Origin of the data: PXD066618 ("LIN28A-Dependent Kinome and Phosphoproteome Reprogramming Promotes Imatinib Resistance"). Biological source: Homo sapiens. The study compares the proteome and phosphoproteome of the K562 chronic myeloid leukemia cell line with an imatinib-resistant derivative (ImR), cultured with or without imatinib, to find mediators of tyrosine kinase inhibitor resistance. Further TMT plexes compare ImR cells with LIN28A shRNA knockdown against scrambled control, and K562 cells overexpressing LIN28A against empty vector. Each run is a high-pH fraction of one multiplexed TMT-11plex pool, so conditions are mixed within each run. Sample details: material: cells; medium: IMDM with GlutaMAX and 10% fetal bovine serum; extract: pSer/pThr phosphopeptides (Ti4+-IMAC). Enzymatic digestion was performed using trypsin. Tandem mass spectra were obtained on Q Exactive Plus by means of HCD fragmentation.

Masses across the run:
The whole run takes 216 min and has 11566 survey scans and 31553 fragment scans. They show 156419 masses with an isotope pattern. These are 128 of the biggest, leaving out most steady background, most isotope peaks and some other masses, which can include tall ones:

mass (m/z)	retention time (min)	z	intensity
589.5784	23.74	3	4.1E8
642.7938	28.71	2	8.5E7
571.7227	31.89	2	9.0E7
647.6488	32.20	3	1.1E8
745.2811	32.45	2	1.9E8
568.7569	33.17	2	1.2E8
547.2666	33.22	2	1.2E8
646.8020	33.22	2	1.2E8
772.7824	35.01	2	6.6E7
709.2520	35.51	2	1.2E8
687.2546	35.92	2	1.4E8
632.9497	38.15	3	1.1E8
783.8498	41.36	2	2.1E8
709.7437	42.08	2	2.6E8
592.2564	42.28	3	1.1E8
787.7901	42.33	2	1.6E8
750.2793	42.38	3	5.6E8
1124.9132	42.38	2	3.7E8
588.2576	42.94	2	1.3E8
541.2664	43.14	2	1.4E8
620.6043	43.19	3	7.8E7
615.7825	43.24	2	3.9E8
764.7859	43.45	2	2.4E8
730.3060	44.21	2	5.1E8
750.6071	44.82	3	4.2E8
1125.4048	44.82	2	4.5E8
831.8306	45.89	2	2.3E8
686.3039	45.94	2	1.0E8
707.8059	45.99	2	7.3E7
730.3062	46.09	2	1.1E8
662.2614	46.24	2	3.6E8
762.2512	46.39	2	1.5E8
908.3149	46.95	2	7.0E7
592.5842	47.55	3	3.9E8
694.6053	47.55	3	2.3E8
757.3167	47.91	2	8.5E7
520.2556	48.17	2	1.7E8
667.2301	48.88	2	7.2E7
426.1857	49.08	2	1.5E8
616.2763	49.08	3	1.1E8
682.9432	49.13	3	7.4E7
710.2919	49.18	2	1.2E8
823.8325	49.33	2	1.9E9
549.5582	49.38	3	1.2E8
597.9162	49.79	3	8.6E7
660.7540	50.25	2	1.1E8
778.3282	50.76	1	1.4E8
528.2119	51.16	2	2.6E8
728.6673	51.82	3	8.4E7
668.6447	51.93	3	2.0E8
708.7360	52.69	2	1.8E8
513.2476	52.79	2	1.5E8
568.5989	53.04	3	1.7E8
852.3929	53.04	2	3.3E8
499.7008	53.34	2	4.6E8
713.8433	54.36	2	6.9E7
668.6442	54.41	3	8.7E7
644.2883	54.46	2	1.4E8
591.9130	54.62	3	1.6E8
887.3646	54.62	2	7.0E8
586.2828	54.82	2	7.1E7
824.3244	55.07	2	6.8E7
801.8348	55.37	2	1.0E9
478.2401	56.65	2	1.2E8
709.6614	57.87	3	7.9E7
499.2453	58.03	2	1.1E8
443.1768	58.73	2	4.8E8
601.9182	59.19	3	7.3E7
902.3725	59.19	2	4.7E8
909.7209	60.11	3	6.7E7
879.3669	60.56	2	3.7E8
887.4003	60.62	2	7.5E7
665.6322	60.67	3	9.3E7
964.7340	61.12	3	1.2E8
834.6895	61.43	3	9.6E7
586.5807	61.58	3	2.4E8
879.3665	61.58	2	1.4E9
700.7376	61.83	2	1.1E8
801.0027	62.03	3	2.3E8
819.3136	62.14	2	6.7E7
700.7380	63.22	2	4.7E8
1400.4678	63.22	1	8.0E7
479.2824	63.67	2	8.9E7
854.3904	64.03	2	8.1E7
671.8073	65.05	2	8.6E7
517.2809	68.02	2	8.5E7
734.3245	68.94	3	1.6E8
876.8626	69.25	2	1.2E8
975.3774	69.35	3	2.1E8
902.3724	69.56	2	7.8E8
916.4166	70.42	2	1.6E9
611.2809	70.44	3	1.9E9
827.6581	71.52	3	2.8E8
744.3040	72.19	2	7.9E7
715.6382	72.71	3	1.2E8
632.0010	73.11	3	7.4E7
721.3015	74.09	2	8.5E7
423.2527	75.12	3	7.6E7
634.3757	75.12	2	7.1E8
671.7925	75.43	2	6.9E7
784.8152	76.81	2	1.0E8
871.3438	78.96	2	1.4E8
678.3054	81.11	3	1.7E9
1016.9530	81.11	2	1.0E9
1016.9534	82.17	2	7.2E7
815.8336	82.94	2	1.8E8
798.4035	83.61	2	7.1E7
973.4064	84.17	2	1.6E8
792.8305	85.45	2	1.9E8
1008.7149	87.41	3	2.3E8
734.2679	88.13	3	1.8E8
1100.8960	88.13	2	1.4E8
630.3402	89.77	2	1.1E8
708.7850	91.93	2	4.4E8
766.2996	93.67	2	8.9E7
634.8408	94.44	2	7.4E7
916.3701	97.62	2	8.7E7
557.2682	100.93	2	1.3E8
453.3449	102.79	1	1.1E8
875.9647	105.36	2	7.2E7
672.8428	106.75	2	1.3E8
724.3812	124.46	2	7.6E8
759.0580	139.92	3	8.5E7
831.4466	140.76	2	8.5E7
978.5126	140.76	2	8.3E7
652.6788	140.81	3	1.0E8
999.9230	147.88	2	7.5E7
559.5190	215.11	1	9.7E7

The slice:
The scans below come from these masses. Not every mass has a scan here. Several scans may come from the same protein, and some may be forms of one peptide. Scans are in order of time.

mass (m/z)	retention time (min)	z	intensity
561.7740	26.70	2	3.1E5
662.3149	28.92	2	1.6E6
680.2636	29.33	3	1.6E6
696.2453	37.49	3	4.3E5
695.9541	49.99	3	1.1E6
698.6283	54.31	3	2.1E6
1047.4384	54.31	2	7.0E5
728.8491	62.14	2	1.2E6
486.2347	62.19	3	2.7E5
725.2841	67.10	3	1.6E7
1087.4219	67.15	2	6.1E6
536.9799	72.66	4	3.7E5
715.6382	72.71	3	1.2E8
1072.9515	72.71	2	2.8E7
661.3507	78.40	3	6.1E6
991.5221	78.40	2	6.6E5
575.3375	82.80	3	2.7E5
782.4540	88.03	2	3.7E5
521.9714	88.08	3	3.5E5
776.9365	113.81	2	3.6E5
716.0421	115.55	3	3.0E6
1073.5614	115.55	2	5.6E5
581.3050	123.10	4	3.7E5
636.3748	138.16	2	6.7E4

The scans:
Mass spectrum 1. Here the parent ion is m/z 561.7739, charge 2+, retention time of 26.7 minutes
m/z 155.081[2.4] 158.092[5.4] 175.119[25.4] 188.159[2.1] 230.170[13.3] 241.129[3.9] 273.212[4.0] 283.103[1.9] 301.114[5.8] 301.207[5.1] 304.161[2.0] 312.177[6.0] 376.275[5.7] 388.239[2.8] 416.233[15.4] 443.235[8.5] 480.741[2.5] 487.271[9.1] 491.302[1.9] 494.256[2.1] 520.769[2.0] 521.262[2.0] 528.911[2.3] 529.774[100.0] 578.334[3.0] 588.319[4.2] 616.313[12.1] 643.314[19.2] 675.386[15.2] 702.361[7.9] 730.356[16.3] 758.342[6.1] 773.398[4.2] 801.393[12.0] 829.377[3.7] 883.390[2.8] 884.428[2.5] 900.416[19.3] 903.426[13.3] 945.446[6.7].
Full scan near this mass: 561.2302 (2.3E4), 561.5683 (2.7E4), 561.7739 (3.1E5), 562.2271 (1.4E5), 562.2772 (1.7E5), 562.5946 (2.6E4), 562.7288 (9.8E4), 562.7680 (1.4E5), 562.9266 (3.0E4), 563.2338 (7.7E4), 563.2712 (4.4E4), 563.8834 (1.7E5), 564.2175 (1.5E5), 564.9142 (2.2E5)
What each peak is: 175.119: y1 +R, 301.207: b1 +[+229.1629]-A, 416.233: b2 +D, 487.271: b3 +A, 616.313: b4 +E, 730.356: b5 +N, 801.393: b6 +A, 158.092: y1-NH3, 443.235: y4-CH4SO, 643.314: y6-CH4SO, 758.342: y7-CH4SO, 884.428: b7-CH4SO, 273.212: a1, 388.239: a2, 588.319: a4, 702.361: a5, 773.398: a6, 529.774: parent-CH4SO++, 230.170: cleaved tag
Likeliest peptide: [+229.1629]-ADAENAM[+15.9949]R - 99%

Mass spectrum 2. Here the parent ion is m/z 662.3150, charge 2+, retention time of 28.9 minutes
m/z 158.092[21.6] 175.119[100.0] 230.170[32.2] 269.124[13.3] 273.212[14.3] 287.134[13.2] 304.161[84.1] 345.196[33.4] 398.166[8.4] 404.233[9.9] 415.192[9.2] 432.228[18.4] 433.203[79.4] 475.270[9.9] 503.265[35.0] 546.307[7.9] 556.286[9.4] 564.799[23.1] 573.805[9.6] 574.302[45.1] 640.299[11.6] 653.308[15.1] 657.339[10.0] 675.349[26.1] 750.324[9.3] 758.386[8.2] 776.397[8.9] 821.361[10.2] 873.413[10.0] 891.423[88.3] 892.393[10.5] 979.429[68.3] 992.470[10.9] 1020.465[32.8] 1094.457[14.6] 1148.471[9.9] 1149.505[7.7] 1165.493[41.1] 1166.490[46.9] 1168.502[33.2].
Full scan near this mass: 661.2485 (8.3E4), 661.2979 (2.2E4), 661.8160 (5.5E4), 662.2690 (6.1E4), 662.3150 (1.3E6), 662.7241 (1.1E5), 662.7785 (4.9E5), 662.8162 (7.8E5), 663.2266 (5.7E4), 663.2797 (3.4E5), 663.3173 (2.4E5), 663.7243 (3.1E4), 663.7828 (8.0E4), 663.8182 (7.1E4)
What each peak is: 175.119: y1 +R, 304.161: y2 +E, 433.203: y3 +E, 750.324: y6 +TTD, 821.361: y7 +A, 892.393: y8 +A, 979.429: y9 +S, 345.196: b1 +[+229.1629]-D, 432.228: b2 +S, 503.265: b3 +A, 574.302: b4 +A, 675.349: b5 +T, 776.397: b6 +T, 891.423: b7 +D, 1020.465: b8 +E, 1149.505: b9 +E, 158.092: y1-NH3, 287.134: y2-NH3, 415.192: y3-H2O, 556.286: b4-H2O, 657.339: b5-H2O, 758.386: b6-H2O, 873.413: b7-H2O, 404.233: a2, 475.270: a3, 546.307: a4, 992.470: a8, 653.308: parent-H2O++, 230.170: cleaved tag
Likeliest peptide: [+229.1629]-DSAATTDEER - 99%

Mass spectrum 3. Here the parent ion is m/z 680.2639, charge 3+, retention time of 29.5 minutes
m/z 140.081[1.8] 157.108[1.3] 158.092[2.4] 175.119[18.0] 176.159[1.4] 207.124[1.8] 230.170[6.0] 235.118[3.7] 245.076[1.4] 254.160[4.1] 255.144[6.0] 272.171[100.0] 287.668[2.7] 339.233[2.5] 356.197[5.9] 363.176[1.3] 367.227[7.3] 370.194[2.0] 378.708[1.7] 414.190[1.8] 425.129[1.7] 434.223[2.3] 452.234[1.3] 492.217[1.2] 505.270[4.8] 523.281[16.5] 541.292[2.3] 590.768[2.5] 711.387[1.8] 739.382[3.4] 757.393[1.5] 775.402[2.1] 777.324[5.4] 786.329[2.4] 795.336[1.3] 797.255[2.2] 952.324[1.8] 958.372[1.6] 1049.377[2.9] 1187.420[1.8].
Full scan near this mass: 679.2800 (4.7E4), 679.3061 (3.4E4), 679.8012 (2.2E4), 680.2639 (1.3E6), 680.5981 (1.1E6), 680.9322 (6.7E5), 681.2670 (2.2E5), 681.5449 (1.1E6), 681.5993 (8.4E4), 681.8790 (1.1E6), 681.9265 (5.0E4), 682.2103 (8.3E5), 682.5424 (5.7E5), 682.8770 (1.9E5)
What each peak is: 175.119: y1 +R, 272.171: y2 +P, 367.227: b1 +[+229.1629]-H, 492.217: b6++, 157.108: y1-H2O, 158.092: y1-NH3, 254.160: y2-H2O, 255.144: y2-NH3, 958.372: y8-H3PO4, 523.281: b3-H3PO4, 757.393: b5-H3PO4, 339.233: a1, 207.124: PH-CO internal, 235.118: PH internal, 245.076: ED internal, 363.176: PHQ internal, 230.170: cleaved tag
Likeliest peptide: [+229.1629]-HSS[+79.9663]PHQS[+79.9663]EDEEDPR - 70% or [+229.1629]-HS[+79.9663]SPHQS[+79.9663]EDEEDPR - 15%

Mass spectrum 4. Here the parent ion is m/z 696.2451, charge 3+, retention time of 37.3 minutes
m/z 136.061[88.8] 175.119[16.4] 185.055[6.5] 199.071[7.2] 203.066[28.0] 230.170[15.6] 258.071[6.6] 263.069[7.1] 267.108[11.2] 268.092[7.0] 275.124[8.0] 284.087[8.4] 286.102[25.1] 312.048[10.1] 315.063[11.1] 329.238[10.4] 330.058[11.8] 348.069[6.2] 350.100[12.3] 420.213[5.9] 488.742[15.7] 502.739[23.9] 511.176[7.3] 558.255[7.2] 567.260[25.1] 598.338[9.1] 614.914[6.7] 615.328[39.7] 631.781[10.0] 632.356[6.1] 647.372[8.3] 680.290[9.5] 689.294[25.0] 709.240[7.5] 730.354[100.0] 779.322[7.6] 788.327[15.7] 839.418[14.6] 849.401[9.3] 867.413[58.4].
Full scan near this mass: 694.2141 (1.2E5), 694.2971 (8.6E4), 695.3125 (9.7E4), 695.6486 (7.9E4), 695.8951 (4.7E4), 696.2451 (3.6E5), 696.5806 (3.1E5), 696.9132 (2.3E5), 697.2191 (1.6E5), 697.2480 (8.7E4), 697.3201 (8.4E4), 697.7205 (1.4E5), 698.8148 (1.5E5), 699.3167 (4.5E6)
What each peak is: 329.238: b1 +[+229.1629]-V, 615.328: b4 +NGD, 730.354: b5 +D, 867.413: b6 +H, 502.739: b7++ +H, 567.260: b8++ +E, 631.781: b9++ +E, 689.294: b10++ +D, 203.066: y2-H3PO4, 350.100: y3-H3PO4, 849.401: b6-H2O, 558.255: b8-H2O++, 680.290: b10-H2O++, 839.418: a6, 263.069: DM[+15.9949] internal, 267.108: HE internal, 275.124: HH internal, 511.176: HEED internal, 230.170: cleaved tag
Likeliest peptide: [+229.1629]-VNGDDHHEEDM[+15.9949]DM[+15.9949]S[+79.9663]D - 99%

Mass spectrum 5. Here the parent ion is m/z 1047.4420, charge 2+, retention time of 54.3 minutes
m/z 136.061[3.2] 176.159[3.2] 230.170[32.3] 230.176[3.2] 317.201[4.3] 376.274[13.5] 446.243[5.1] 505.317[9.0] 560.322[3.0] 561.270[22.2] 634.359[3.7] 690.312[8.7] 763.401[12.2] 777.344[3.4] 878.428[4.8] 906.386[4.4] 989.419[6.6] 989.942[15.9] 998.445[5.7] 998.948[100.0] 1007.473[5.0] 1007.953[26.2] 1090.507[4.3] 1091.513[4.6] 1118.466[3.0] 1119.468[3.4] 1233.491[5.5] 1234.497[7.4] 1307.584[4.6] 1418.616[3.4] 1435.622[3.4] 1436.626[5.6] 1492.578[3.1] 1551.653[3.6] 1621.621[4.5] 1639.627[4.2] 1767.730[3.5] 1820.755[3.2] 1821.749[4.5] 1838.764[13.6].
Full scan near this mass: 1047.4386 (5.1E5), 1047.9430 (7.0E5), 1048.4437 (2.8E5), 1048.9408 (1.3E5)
What each peak is: 376.274: y1 +K[+229.1629], 505.317: y2 +E, 634.359: y3 +E, 763.401: y4 +E, 878.428: y5 +D, 1007.473: y6 +E, 317.201: b1 +[+229.1629]-S, 446.243: b2 +E, 561.270: b3 +D, 690.312: b4 +E, 777.344: b5 +S, 906.386: b6 +E, 1090.507: y7-H3PO4, 1435.622: y10-H3PO4, 989.419: b7-H3PO4, 1118.466: b8-H3PO4, 1233.491: b9-H3PO4, 998.445: parent-H3PO4++, 230.170: cleaved tag, 1091.513: y7-H3PO4 iso1, 1119.468: b8-H3PO4 iso1, 1234.497: b9-H3PO4 iso1, 1436.626: y10-H3PO4 iso1
Likeliest peptide: [+229.1629]-SEDESET[+79.9663]EDEEEK[+229.1629] - 99%

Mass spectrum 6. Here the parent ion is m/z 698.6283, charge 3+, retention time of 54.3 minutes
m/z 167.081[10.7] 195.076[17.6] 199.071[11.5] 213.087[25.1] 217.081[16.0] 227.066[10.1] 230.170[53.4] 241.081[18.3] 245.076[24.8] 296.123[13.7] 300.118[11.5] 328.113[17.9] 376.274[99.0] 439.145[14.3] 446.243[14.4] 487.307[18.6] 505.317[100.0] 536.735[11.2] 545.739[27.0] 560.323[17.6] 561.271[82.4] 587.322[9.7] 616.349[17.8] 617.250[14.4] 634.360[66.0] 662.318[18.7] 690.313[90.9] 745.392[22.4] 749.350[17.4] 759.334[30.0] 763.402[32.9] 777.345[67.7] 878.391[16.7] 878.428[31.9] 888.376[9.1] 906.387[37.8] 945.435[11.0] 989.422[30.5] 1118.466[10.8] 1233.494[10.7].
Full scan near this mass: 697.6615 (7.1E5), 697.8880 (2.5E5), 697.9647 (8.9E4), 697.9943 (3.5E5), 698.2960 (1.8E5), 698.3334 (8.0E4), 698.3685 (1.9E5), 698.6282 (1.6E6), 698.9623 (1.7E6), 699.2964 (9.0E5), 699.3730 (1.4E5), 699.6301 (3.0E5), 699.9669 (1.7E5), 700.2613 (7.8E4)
The same neutral mass as scan 5, at another charge and at about the same time. Shared peaks include that scan's b4, b5, b6, y1, y2, y3, y4 and y5.
What each peak is: 376.274: y1 +K[+229.1629], 505.317: y2 +E, 634.360: y3 +E, 763.402: y4 +E, 878.428: y5 +D, 446.243: b2 +[+229.1629]-SE, 561.271: b3 +D, 690.313: b4 +E, 777.345: b5 +S, 906.387: b6 +E, 487.307: y2-H2O, 616.349: y3-H2O, 745.392: y4-H2O, 759.334: b5-H2O, 888.376: b6-H2O, 989.422: b7-H3PO4, 1118.466: b8-H3PO4, 1233.494: b9-H3PO4, 662.318: a4, 749.350: a5, 878.391: a6, 199.071: ES-H2O internal, 217.081: ES internal, 227.066: ED-H2O internal, 245.076: ED internal, 230.170: cleaved tag
Likeliest peptide: [+229.1629]-SEDESET[+79.9663]EDEEEK[+229.1629] - 98%

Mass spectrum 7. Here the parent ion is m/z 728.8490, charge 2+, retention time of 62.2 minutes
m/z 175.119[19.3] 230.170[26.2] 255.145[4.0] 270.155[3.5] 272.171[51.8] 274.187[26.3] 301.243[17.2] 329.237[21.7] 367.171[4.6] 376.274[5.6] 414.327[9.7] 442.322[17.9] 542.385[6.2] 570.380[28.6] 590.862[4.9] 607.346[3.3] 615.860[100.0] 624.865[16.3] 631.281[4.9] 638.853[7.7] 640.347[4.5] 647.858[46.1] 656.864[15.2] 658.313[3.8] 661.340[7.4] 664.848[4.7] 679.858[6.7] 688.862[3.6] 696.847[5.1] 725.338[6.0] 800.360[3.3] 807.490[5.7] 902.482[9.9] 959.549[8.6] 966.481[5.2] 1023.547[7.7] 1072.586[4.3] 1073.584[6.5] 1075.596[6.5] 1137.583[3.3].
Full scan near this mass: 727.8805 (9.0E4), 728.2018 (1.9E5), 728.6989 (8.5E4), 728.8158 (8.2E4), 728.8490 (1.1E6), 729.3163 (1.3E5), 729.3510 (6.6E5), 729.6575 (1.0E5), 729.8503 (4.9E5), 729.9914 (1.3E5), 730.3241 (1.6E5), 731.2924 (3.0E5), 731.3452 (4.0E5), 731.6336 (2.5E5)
What each peak is: 175.119: y1 +R, 272.171: y2 +P, 329.237: b1 +[+229.1629]-V, 442.322: b2 +I, 570.380: b3 +Q, 255.145: y2-NH3, 807.490: b6-CH4SO, 301.243: a1, 414.327: a2, 542.385: a3, 679.858: parent-H3PO4++, 696.847: parent-CH4SO++, 230.170: cleaved tag
Likeliest peptide: [+229.1629]-VIQPM[+15.9949]GM[+15.9949]S[+79.9663]PR - 99%

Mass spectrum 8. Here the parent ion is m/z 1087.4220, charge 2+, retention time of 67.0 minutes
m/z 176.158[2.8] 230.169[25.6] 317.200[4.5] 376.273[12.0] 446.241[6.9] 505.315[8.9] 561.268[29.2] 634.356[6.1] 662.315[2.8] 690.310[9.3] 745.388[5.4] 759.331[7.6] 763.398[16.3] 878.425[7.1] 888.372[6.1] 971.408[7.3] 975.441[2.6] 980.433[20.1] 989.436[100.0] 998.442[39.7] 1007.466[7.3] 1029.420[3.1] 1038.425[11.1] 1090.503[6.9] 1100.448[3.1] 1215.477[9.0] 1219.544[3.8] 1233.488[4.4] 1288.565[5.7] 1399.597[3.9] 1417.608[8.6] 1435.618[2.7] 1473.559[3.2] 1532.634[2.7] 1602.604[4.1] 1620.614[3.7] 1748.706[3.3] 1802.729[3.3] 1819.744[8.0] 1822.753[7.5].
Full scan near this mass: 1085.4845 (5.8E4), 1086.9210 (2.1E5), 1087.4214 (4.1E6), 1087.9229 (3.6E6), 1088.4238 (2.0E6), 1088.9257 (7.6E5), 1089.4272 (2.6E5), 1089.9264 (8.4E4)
Against scan 5, this peptide measures about 79.96 Da heavier. The peaks in common include scan 5's b3, b4, y1, y2, y3, y4, y5 and y6.
What each peak is: 376.273: y1 +K[+229.1629], 505.315: y2 +E, 634.356: y3 +E, 763.398: y4 +E, 878.425: y5 +D, 1007.466: y6 +E, 317.200: b1 +[+229.1629]-S, 446.241: b2 +E, 561.268: b3 +D, 690.310: b4 +E, 745.388: y4-H2O, 1090.503: y7-H3PO4, 1219.544: y8-H3PO4, 759.331: b5-H3PO4, 888.372: b6-H3PO4, 662.315: a4, 1038.425: parent-H3PO4++, 230.169: cleaved tag
Likeliest peptide: [+229.1629]-SEDES[+79.9663]ET[+79.9663]EDEEEK[+229.1629] - 99%

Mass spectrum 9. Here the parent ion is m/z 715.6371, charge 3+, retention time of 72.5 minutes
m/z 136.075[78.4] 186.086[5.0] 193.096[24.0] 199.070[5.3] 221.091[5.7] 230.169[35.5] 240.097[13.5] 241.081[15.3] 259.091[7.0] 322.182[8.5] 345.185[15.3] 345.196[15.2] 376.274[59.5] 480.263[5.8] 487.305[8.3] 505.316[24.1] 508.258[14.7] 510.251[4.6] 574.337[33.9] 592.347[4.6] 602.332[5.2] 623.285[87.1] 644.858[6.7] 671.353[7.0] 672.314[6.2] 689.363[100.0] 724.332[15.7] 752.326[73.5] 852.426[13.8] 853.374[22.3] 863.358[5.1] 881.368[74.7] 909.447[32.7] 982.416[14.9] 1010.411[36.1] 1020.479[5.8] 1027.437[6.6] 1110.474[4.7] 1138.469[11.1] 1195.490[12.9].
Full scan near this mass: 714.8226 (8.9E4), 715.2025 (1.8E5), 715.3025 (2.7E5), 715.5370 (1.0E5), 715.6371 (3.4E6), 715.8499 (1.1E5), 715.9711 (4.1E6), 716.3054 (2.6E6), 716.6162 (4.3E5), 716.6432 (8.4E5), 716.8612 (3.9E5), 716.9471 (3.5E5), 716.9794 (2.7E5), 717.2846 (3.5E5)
What each peak is: 376.274: y1 +K[+229.1629], 505.316: y2 +E, 672.314: y3 +S[+79.9663], 345.196: b1 +[+229.1629]-D, 508.258: b2 +Y, 623.285: b3 +D, 752.326: b4 +E, 881.368: b5 +E, 1010.411: b6 +E, 1138.469: b7 +Q, 1195.490: b8 +G, 487.305: y2-H2O, 574.337: y3-H3PO4, 689.363: y4-H3PO4, 345.185: y4-H3PO4++, 852.426: y5-H3PO4, 909.447: y6-H3PO4, 863.358: b5-H2O, 480.263: a2, 724.332: a4, 853.374: a5, 982.416: a6, 1110.474: a7, 186.086: QG internal, 193.096: GY-CO internal, 221.091: GY internal, 241.081: EE-H2O internal, 259.091: EE internal, 136.075: immonium Y, 230.169: cleaved tag
Likeliest peptide: [+229.1629]-DYDEEEQGYDS[+79.9663]EK[+229.1629] - 99%

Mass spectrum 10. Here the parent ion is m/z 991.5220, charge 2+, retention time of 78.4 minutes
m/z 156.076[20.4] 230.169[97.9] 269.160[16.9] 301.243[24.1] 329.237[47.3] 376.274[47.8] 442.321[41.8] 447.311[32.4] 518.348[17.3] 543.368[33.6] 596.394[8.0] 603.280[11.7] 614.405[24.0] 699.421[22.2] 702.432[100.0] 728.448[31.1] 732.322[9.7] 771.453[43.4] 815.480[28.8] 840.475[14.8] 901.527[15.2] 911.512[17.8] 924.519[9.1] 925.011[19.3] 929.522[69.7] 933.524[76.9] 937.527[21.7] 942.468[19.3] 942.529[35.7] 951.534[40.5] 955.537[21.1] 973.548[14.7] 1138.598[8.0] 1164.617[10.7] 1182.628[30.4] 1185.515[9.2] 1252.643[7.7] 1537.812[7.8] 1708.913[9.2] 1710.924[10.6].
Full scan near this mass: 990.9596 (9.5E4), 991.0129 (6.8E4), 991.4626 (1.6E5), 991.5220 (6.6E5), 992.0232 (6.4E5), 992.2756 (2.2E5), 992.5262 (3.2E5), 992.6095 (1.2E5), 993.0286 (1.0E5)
What each peak is: 376.274: y1 +K[+229.1629], 447.311: y2 +A, 518.348: y3 +A, 702.432: y5 +PS, 329.237: b1 +[+229.1629]-V, 442.321: b2 +L, 543.368: b3 +T, 614.405: b4 +A, 728.448: b5 +N, 815.480: b6 +S, 929.522: b7 +N, 771.453: y6-H3PO4, 955.537: y8-H3PO4, 596.394: b4-H2O, 911.512: b7-H2O, 1182.628: b10-H3PO4, 301.243: a1, 901.527: a7, 942.529: parent-H3PO4++, 230.169: cleaved tag
Likeliest peptide: [+229.1629]-VLTANSNPSS[+79.9663]PSAAK[+229.1629] - 95%

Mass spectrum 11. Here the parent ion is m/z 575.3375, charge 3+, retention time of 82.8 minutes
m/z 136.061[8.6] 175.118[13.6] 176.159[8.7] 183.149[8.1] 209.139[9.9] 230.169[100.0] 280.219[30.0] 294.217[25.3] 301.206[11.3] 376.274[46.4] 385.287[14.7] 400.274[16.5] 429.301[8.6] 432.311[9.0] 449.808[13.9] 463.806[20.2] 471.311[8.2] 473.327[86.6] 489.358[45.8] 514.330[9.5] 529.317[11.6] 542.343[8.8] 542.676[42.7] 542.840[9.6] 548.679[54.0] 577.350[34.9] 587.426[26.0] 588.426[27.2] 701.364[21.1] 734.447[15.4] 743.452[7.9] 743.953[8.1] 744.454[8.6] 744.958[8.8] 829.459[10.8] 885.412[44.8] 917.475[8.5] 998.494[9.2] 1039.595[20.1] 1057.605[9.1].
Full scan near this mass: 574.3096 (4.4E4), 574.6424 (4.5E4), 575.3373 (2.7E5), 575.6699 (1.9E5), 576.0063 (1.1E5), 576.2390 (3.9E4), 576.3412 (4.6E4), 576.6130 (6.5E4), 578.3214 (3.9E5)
What each peak is: 376.274: y1 +K[+229.1629], 473.327: y2 +P, 587.426: b1 +[+229.1629]-K[+229.1629], 294.217: b1++, 463.806: b4++ +PIE, 514.330: b5++ +T, 542.840: b6++ +G, 542.343: y3-H3PO4, 829.459: y6-H3PO4, 1039.595: y8-H3PO4, 577.350: b7-H3PO4++, 542.676: parent-H3PO4+++, 230.169: cleaved tag
Likeliest peptide: [+229.1629]-K[+229.1629]PIETGS[+79.9663]PK[+229.1629] - 99%

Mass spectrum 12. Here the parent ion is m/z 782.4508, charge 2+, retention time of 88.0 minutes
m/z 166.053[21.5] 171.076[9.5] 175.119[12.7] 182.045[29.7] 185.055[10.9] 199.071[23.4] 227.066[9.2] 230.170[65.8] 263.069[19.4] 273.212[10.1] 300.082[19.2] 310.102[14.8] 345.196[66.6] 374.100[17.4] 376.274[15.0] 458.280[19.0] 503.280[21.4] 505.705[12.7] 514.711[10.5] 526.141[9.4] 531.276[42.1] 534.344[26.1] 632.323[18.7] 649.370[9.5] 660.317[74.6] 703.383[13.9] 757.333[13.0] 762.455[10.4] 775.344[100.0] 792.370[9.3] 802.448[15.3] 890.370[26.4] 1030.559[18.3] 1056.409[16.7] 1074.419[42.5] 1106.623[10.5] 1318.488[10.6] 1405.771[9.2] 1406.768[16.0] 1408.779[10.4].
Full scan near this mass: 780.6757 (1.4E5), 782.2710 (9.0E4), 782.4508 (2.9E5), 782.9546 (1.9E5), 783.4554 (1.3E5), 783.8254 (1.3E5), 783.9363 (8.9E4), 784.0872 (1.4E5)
What each peak is: 376.274: y1 +K[+229.1629], 534.344: y3 +TG, 649.370: y4 +D, 762.455: y5 +L, 1106.623: y9, 458.280: b2 +[+229.1629]-LD, 703.383: b5 +SSA, 802.448: b6 +V, 1030.559: b8 +LD, 230.170: cleaved tag
Likeliest peptide: [+229.1629]-LDSSAVLDTGK[+229.1629] - 98%

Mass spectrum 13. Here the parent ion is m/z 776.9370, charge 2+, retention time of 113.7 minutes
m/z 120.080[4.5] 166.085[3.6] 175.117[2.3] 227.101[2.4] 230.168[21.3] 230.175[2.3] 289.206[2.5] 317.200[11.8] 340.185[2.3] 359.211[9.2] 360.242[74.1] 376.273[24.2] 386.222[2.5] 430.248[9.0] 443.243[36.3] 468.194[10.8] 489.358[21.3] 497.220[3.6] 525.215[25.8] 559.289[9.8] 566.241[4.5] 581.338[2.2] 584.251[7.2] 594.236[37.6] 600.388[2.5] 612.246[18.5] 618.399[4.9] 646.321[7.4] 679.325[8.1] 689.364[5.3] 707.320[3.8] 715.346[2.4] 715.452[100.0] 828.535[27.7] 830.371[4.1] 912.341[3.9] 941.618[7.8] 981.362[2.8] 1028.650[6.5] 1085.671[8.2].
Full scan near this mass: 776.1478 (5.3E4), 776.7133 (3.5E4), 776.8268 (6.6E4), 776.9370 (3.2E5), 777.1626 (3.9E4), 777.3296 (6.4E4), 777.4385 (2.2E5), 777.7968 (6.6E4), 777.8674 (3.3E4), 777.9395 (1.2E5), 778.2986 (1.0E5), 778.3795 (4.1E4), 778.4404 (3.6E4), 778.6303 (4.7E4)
What each peak is: 376.273: y1 +K[+229.1629], 489.358: y2 +L, 618.399: y3 +E, 715.452: y4 +P, 828.535: y5 +L, 941.618: y6 +L, 1028.650: y7 +S, 1085.671: y8 +G, 317.200: b1 +[+229.1629]-S, 468.194: b2 +C[+47.9847], 525.215: b3 +G, 612.246: b4 +S, 600.388: y3-H2O, 594.236: b4-H2O, 707.320: b5-H2O, 289.206: a1, 497.220: a3, 584.251: a4, 227.101: PE internal, 340.185: LPE internal, 230.168: cleaved tag
Likeliest peptide: [+229.1629]-SC[+47.9847]GSLLPELK[+229.1629] - 90%

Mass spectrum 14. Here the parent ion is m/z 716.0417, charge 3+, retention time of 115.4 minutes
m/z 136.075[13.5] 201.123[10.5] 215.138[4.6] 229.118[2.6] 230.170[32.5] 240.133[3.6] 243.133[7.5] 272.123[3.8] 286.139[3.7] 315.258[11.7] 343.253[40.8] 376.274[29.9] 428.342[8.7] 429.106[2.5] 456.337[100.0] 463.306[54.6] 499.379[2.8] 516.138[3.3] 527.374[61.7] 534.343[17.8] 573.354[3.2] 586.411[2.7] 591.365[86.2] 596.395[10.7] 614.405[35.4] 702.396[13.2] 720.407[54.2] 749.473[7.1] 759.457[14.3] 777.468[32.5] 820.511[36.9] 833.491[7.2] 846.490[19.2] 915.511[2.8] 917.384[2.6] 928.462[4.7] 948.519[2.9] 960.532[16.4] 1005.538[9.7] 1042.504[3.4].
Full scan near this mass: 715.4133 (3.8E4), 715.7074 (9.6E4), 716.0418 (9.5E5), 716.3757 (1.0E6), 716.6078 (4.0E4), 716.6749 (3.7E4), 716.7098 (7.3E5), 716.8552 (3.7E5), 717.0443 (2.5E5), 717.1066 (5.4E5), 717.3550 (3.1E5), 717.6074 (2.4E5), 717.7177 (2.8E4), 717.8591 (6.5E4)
What each peak is: 376.274: y1 +K[+229.1629], 463.306: y2 +S, 534.343: y3 +A, 591.365: y4 +G, 720.407: y5 +E, 833.491: y6 +I, 948.519: y7 +D, 1005.538: y8 +G, 343.253: b1 +[+229.1629]-L, 456.337: b2 +I, 527.374: b3 +A, 614.405: b4 +S, 777.468: b5 +Y, 928.462: b6 +C[+47.9847], 1042.504: b7 +N, 573.354: y4-H2O, 702.396: y5-H2O, 596.395: b4-H2O, 759.457: b5-H2O, 315.258: a1, 428.342: a2, 499.379: a3, 586.411: a4, 749.473: a5, 201.123: DI-CO internal, 215.138: IE-CO internal, 229.118: DI internal, 243.133: IE internal, 272.123: VGD internal, 286.139: GDI internal, 429.106: YC[+47.9847]N internal, 516.138: SYC[+47.9847]N internal, 136.075: immonium Y, 230.170: cleaved tag
Likeliest peptide: [+229.1629]-LIASYC[+47.9847]NVGDIEGASK[+229.1629] - 90%

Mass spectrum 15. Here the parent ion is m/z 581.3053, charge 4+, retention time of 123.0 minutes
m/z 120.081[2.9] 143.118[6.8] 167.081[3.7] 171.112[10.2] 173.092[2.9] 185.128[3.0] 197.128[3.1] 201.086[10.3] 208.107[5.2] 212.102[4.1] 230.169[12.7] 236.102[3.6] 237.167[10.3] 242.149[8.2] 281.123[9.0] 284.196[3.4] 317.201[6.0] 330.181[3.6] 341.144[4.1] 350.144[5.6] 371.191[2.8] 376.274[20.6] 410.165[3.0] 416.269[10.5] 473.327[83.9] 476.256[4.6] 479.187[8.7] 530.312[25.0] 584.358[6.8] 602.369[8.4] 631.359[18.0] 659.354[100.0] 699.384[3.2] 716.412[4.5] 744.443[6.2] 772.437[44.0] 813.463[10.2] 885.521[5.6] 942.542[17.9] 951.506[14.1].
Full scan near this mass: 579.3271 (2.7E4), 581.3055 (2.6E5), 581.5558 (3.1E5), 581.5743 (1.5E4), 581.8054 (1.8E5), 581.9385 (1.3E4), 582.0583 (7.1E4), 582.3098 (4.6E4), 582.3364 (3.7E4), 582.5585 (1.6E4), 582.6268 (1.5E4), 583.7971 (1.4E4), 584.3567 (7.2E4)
What each peak is: 376.274: y1 +K[+229.1629], 473.327: y2 +P, 237.167: y2++, 602.369: y3 +E, 716.412: y4 +N, 813.463: y5 +P, 317.201: b1 +[+229.1629]-S, 416.269: b2 +V, 530.312: b3 +N, 659.354: b4 +E, 772.437: b5 +I, 885.521: b6 +L, 942.542: b7 +G, 584.358: y3-H2O, 699.384: y4-NH3, 631.359: a4, 744.443: a5, 143.118: LG-CO internal, 171.112: LG internal, 173.092: AE-CO internal, 185.128: LA internal, 201.086: AE internal, 212.102: PN internal, 242.149: GLA internal, 284.196: ILG internal, 341.144: PNE internal, 371.191: GLAE internal, 230.169: cleaved tag
Likeliest peptide: [+229.1629]-SVNEILGLAESS[+79.9663]PNEPK[+229.1629] - 75% or [+229.1629]-SVNEILGLAES[+79.9663]SPNEPK[+229.1629] - 25%

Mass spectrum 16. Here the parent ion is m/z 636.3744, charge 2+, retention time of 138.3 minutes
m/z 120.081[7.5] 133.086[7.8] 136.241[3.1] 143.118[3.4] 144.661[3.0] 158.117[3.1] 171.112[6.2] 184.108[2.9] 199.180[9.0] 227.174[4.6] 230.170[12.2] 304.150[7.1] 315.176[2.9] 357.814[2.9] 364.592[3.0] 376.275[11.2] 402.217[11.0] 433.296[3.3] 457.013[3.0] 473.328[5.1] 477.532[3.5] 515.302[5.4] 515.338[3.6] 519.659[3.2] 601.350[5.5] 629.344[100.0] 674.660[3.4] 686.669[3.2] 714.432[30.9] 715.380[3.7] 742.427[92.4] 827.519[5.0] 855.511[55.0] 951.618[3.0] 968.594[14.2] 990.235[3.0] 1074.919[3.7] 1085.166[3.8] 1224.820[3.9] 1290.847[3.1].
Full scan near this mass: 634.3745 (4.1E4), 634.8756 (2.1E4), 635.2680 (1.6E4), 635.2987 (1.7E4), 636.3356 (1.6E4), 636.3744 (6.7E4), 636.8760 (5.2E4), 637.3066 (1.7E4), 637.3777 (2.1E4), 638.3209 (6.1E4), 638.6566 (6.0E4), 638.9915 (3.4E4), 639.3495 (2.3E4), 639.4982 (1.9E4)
What each peak is: 304.150: y3 +IGD, 402.217: b2 +[+229.1629]-GD, 515.302: b3 +I, 629.344: b4 +N, 742.427: b5 +I, 855.511: b6 +L, 968.594: b7 +L, 601.350: a4, 714.432: a5, 827.519: a6, 143.118: IG-CO internal, 171.112: IG internal, 199.180: IL-CO internal, 227.174: IL internal, 230.170: cleaved tag
Likeliest peptide: [+229.1629]-GDINILLIGD - 99%

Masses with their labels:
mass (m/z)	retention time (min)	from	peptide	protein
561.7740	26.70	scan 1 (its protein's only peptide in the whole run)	[+229.1629]-ADAENAM[+15.9949]R	NCBP2L (or a close relative) (rests on one peptide)
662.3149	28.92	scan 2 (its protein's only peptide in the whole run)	[+229.1629]-DSAATTDEER	DDB1 (rests on one peptide)
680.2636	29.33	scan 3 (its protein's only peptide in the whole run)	[+229.1629]-HSS[+79.9663]PHQS[+79.9663]EDEEDPR (site uncertain)	GYS1 (rests on one peptide)
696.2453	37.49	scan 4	[+229.1629]-VNGDDHHEEDM[+15.9949]DM[+15.9949]S[+79.9663]D	SRSF11
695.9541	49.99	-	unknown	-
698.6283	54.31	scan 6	[+229.1629]-SEDESET[+79.9663]EDEEEK[+229.1629]	MCM3
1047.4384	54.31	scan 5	[+229.1629]-SEDESET[+79.9663]EDEEEK[+229.1629]	MCM3
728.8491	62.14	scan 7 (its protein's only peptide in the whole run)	[+229.1629]-VIQPM[+15.9949]GM[+15.9949]S[+79.9663]PR	RIC8A (rests on one peptide)
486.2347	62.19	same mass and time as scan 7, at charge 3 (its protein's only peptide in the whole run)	[+229.1629]-VIQPM[+15.9949]GM[+15.9949]S[+79.9663]PR	RIC8A (rests on one peptide)
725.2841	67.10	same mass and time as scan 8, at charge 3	[+229.1629]-SEDES[+79.9663]ET[+79.9663]EDEEEK[+229.1629]	MCM3
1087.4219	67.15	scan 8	[+229.1629]-SEDES[+79.9663]ET[+79.9663]EDEEEK[+229.1629]	MCM3
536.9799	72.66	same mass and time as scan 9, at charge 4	[+229.1629]-DYDEEEQGYDS[+79.9663]EK[+229.1629]	SRSF11
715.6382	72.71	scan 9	[+229.1629]-DYDEEEQGYDS[+79.9663]EK[+229.1629]	SRSF11
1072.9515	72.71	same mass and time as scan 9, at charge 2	[+229.1629]-DYDEEEQGYDS[+79.9663]EK[+229.1629]	SRSF11
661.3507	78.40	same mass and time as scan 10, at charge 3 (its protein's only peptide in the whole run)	[+229.1629]-VLTANSNPSS[+79.9663]PSAAK[+229.1629]	MRGBP (rests on one peptide)
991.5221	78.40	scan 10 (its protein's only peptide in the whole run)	[+229.1629]-VLTANSNPSS[+79.9663]PSAAK[+229.1629]	MRGBP (rests on one peptide)
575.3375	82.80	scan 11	[+229.1629]-K[+229.1629]PIETGS[+79.9663]PK[+229.1629]	SRSF11
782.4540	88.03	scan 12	[+229.1629]-LDSSAVLDTGK[+229.1629]	LRPPRC
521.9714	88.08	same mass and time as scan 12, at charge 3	[+229.1629]-LDSSAVLDTGK[+229.1629]	LRPPRC
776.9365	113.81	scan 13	[+229.1629]-SC[+47.9847]GSLLPELK[+229.1629]	LRPPRC
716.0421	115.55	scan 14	[+229.1629]-LIASYC[+47.9847]NVGDIEGASK[+229.1629]	LRPPRC
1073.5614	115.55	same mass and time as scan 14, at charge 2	[+229.1629]-LIASYC[+47.9847]NVGDIEGASK[+229.1629]	LRPPRC
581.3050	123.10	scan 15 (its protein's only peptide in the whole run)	[+229.1629]-SVNEILGLAESS[+79.9663]PNEPK[+229.1629] (site uncertain)	CAAP1 (rests on one peptide)
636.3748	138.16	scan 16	[+229.1629]-GDINILLIGD	MCM3

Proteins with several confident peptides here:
- Scans 4, 9 and 11: 3 peptides of Serine/arginine-rich splicing factor 11 (SRSF11, Q05519). These scans cover residues 424-436, 443-451 and 470-484 of its 484 residues.
- Scans 5, 6, 8 and 16: 2 peptides of DNA replication licensing factor MCM3 (MCM3, P25205). These scans cover residues 337-346 and 668-680 of its 808 residues.
- Scans 12, 13 and 14: 3 peptides of Leucine-rich PPR motif-containing protein, mitochondrial (LRPPRC, P42704). These scans cover residues 129-138, 203-218 and 740-750 of its 1394 residues.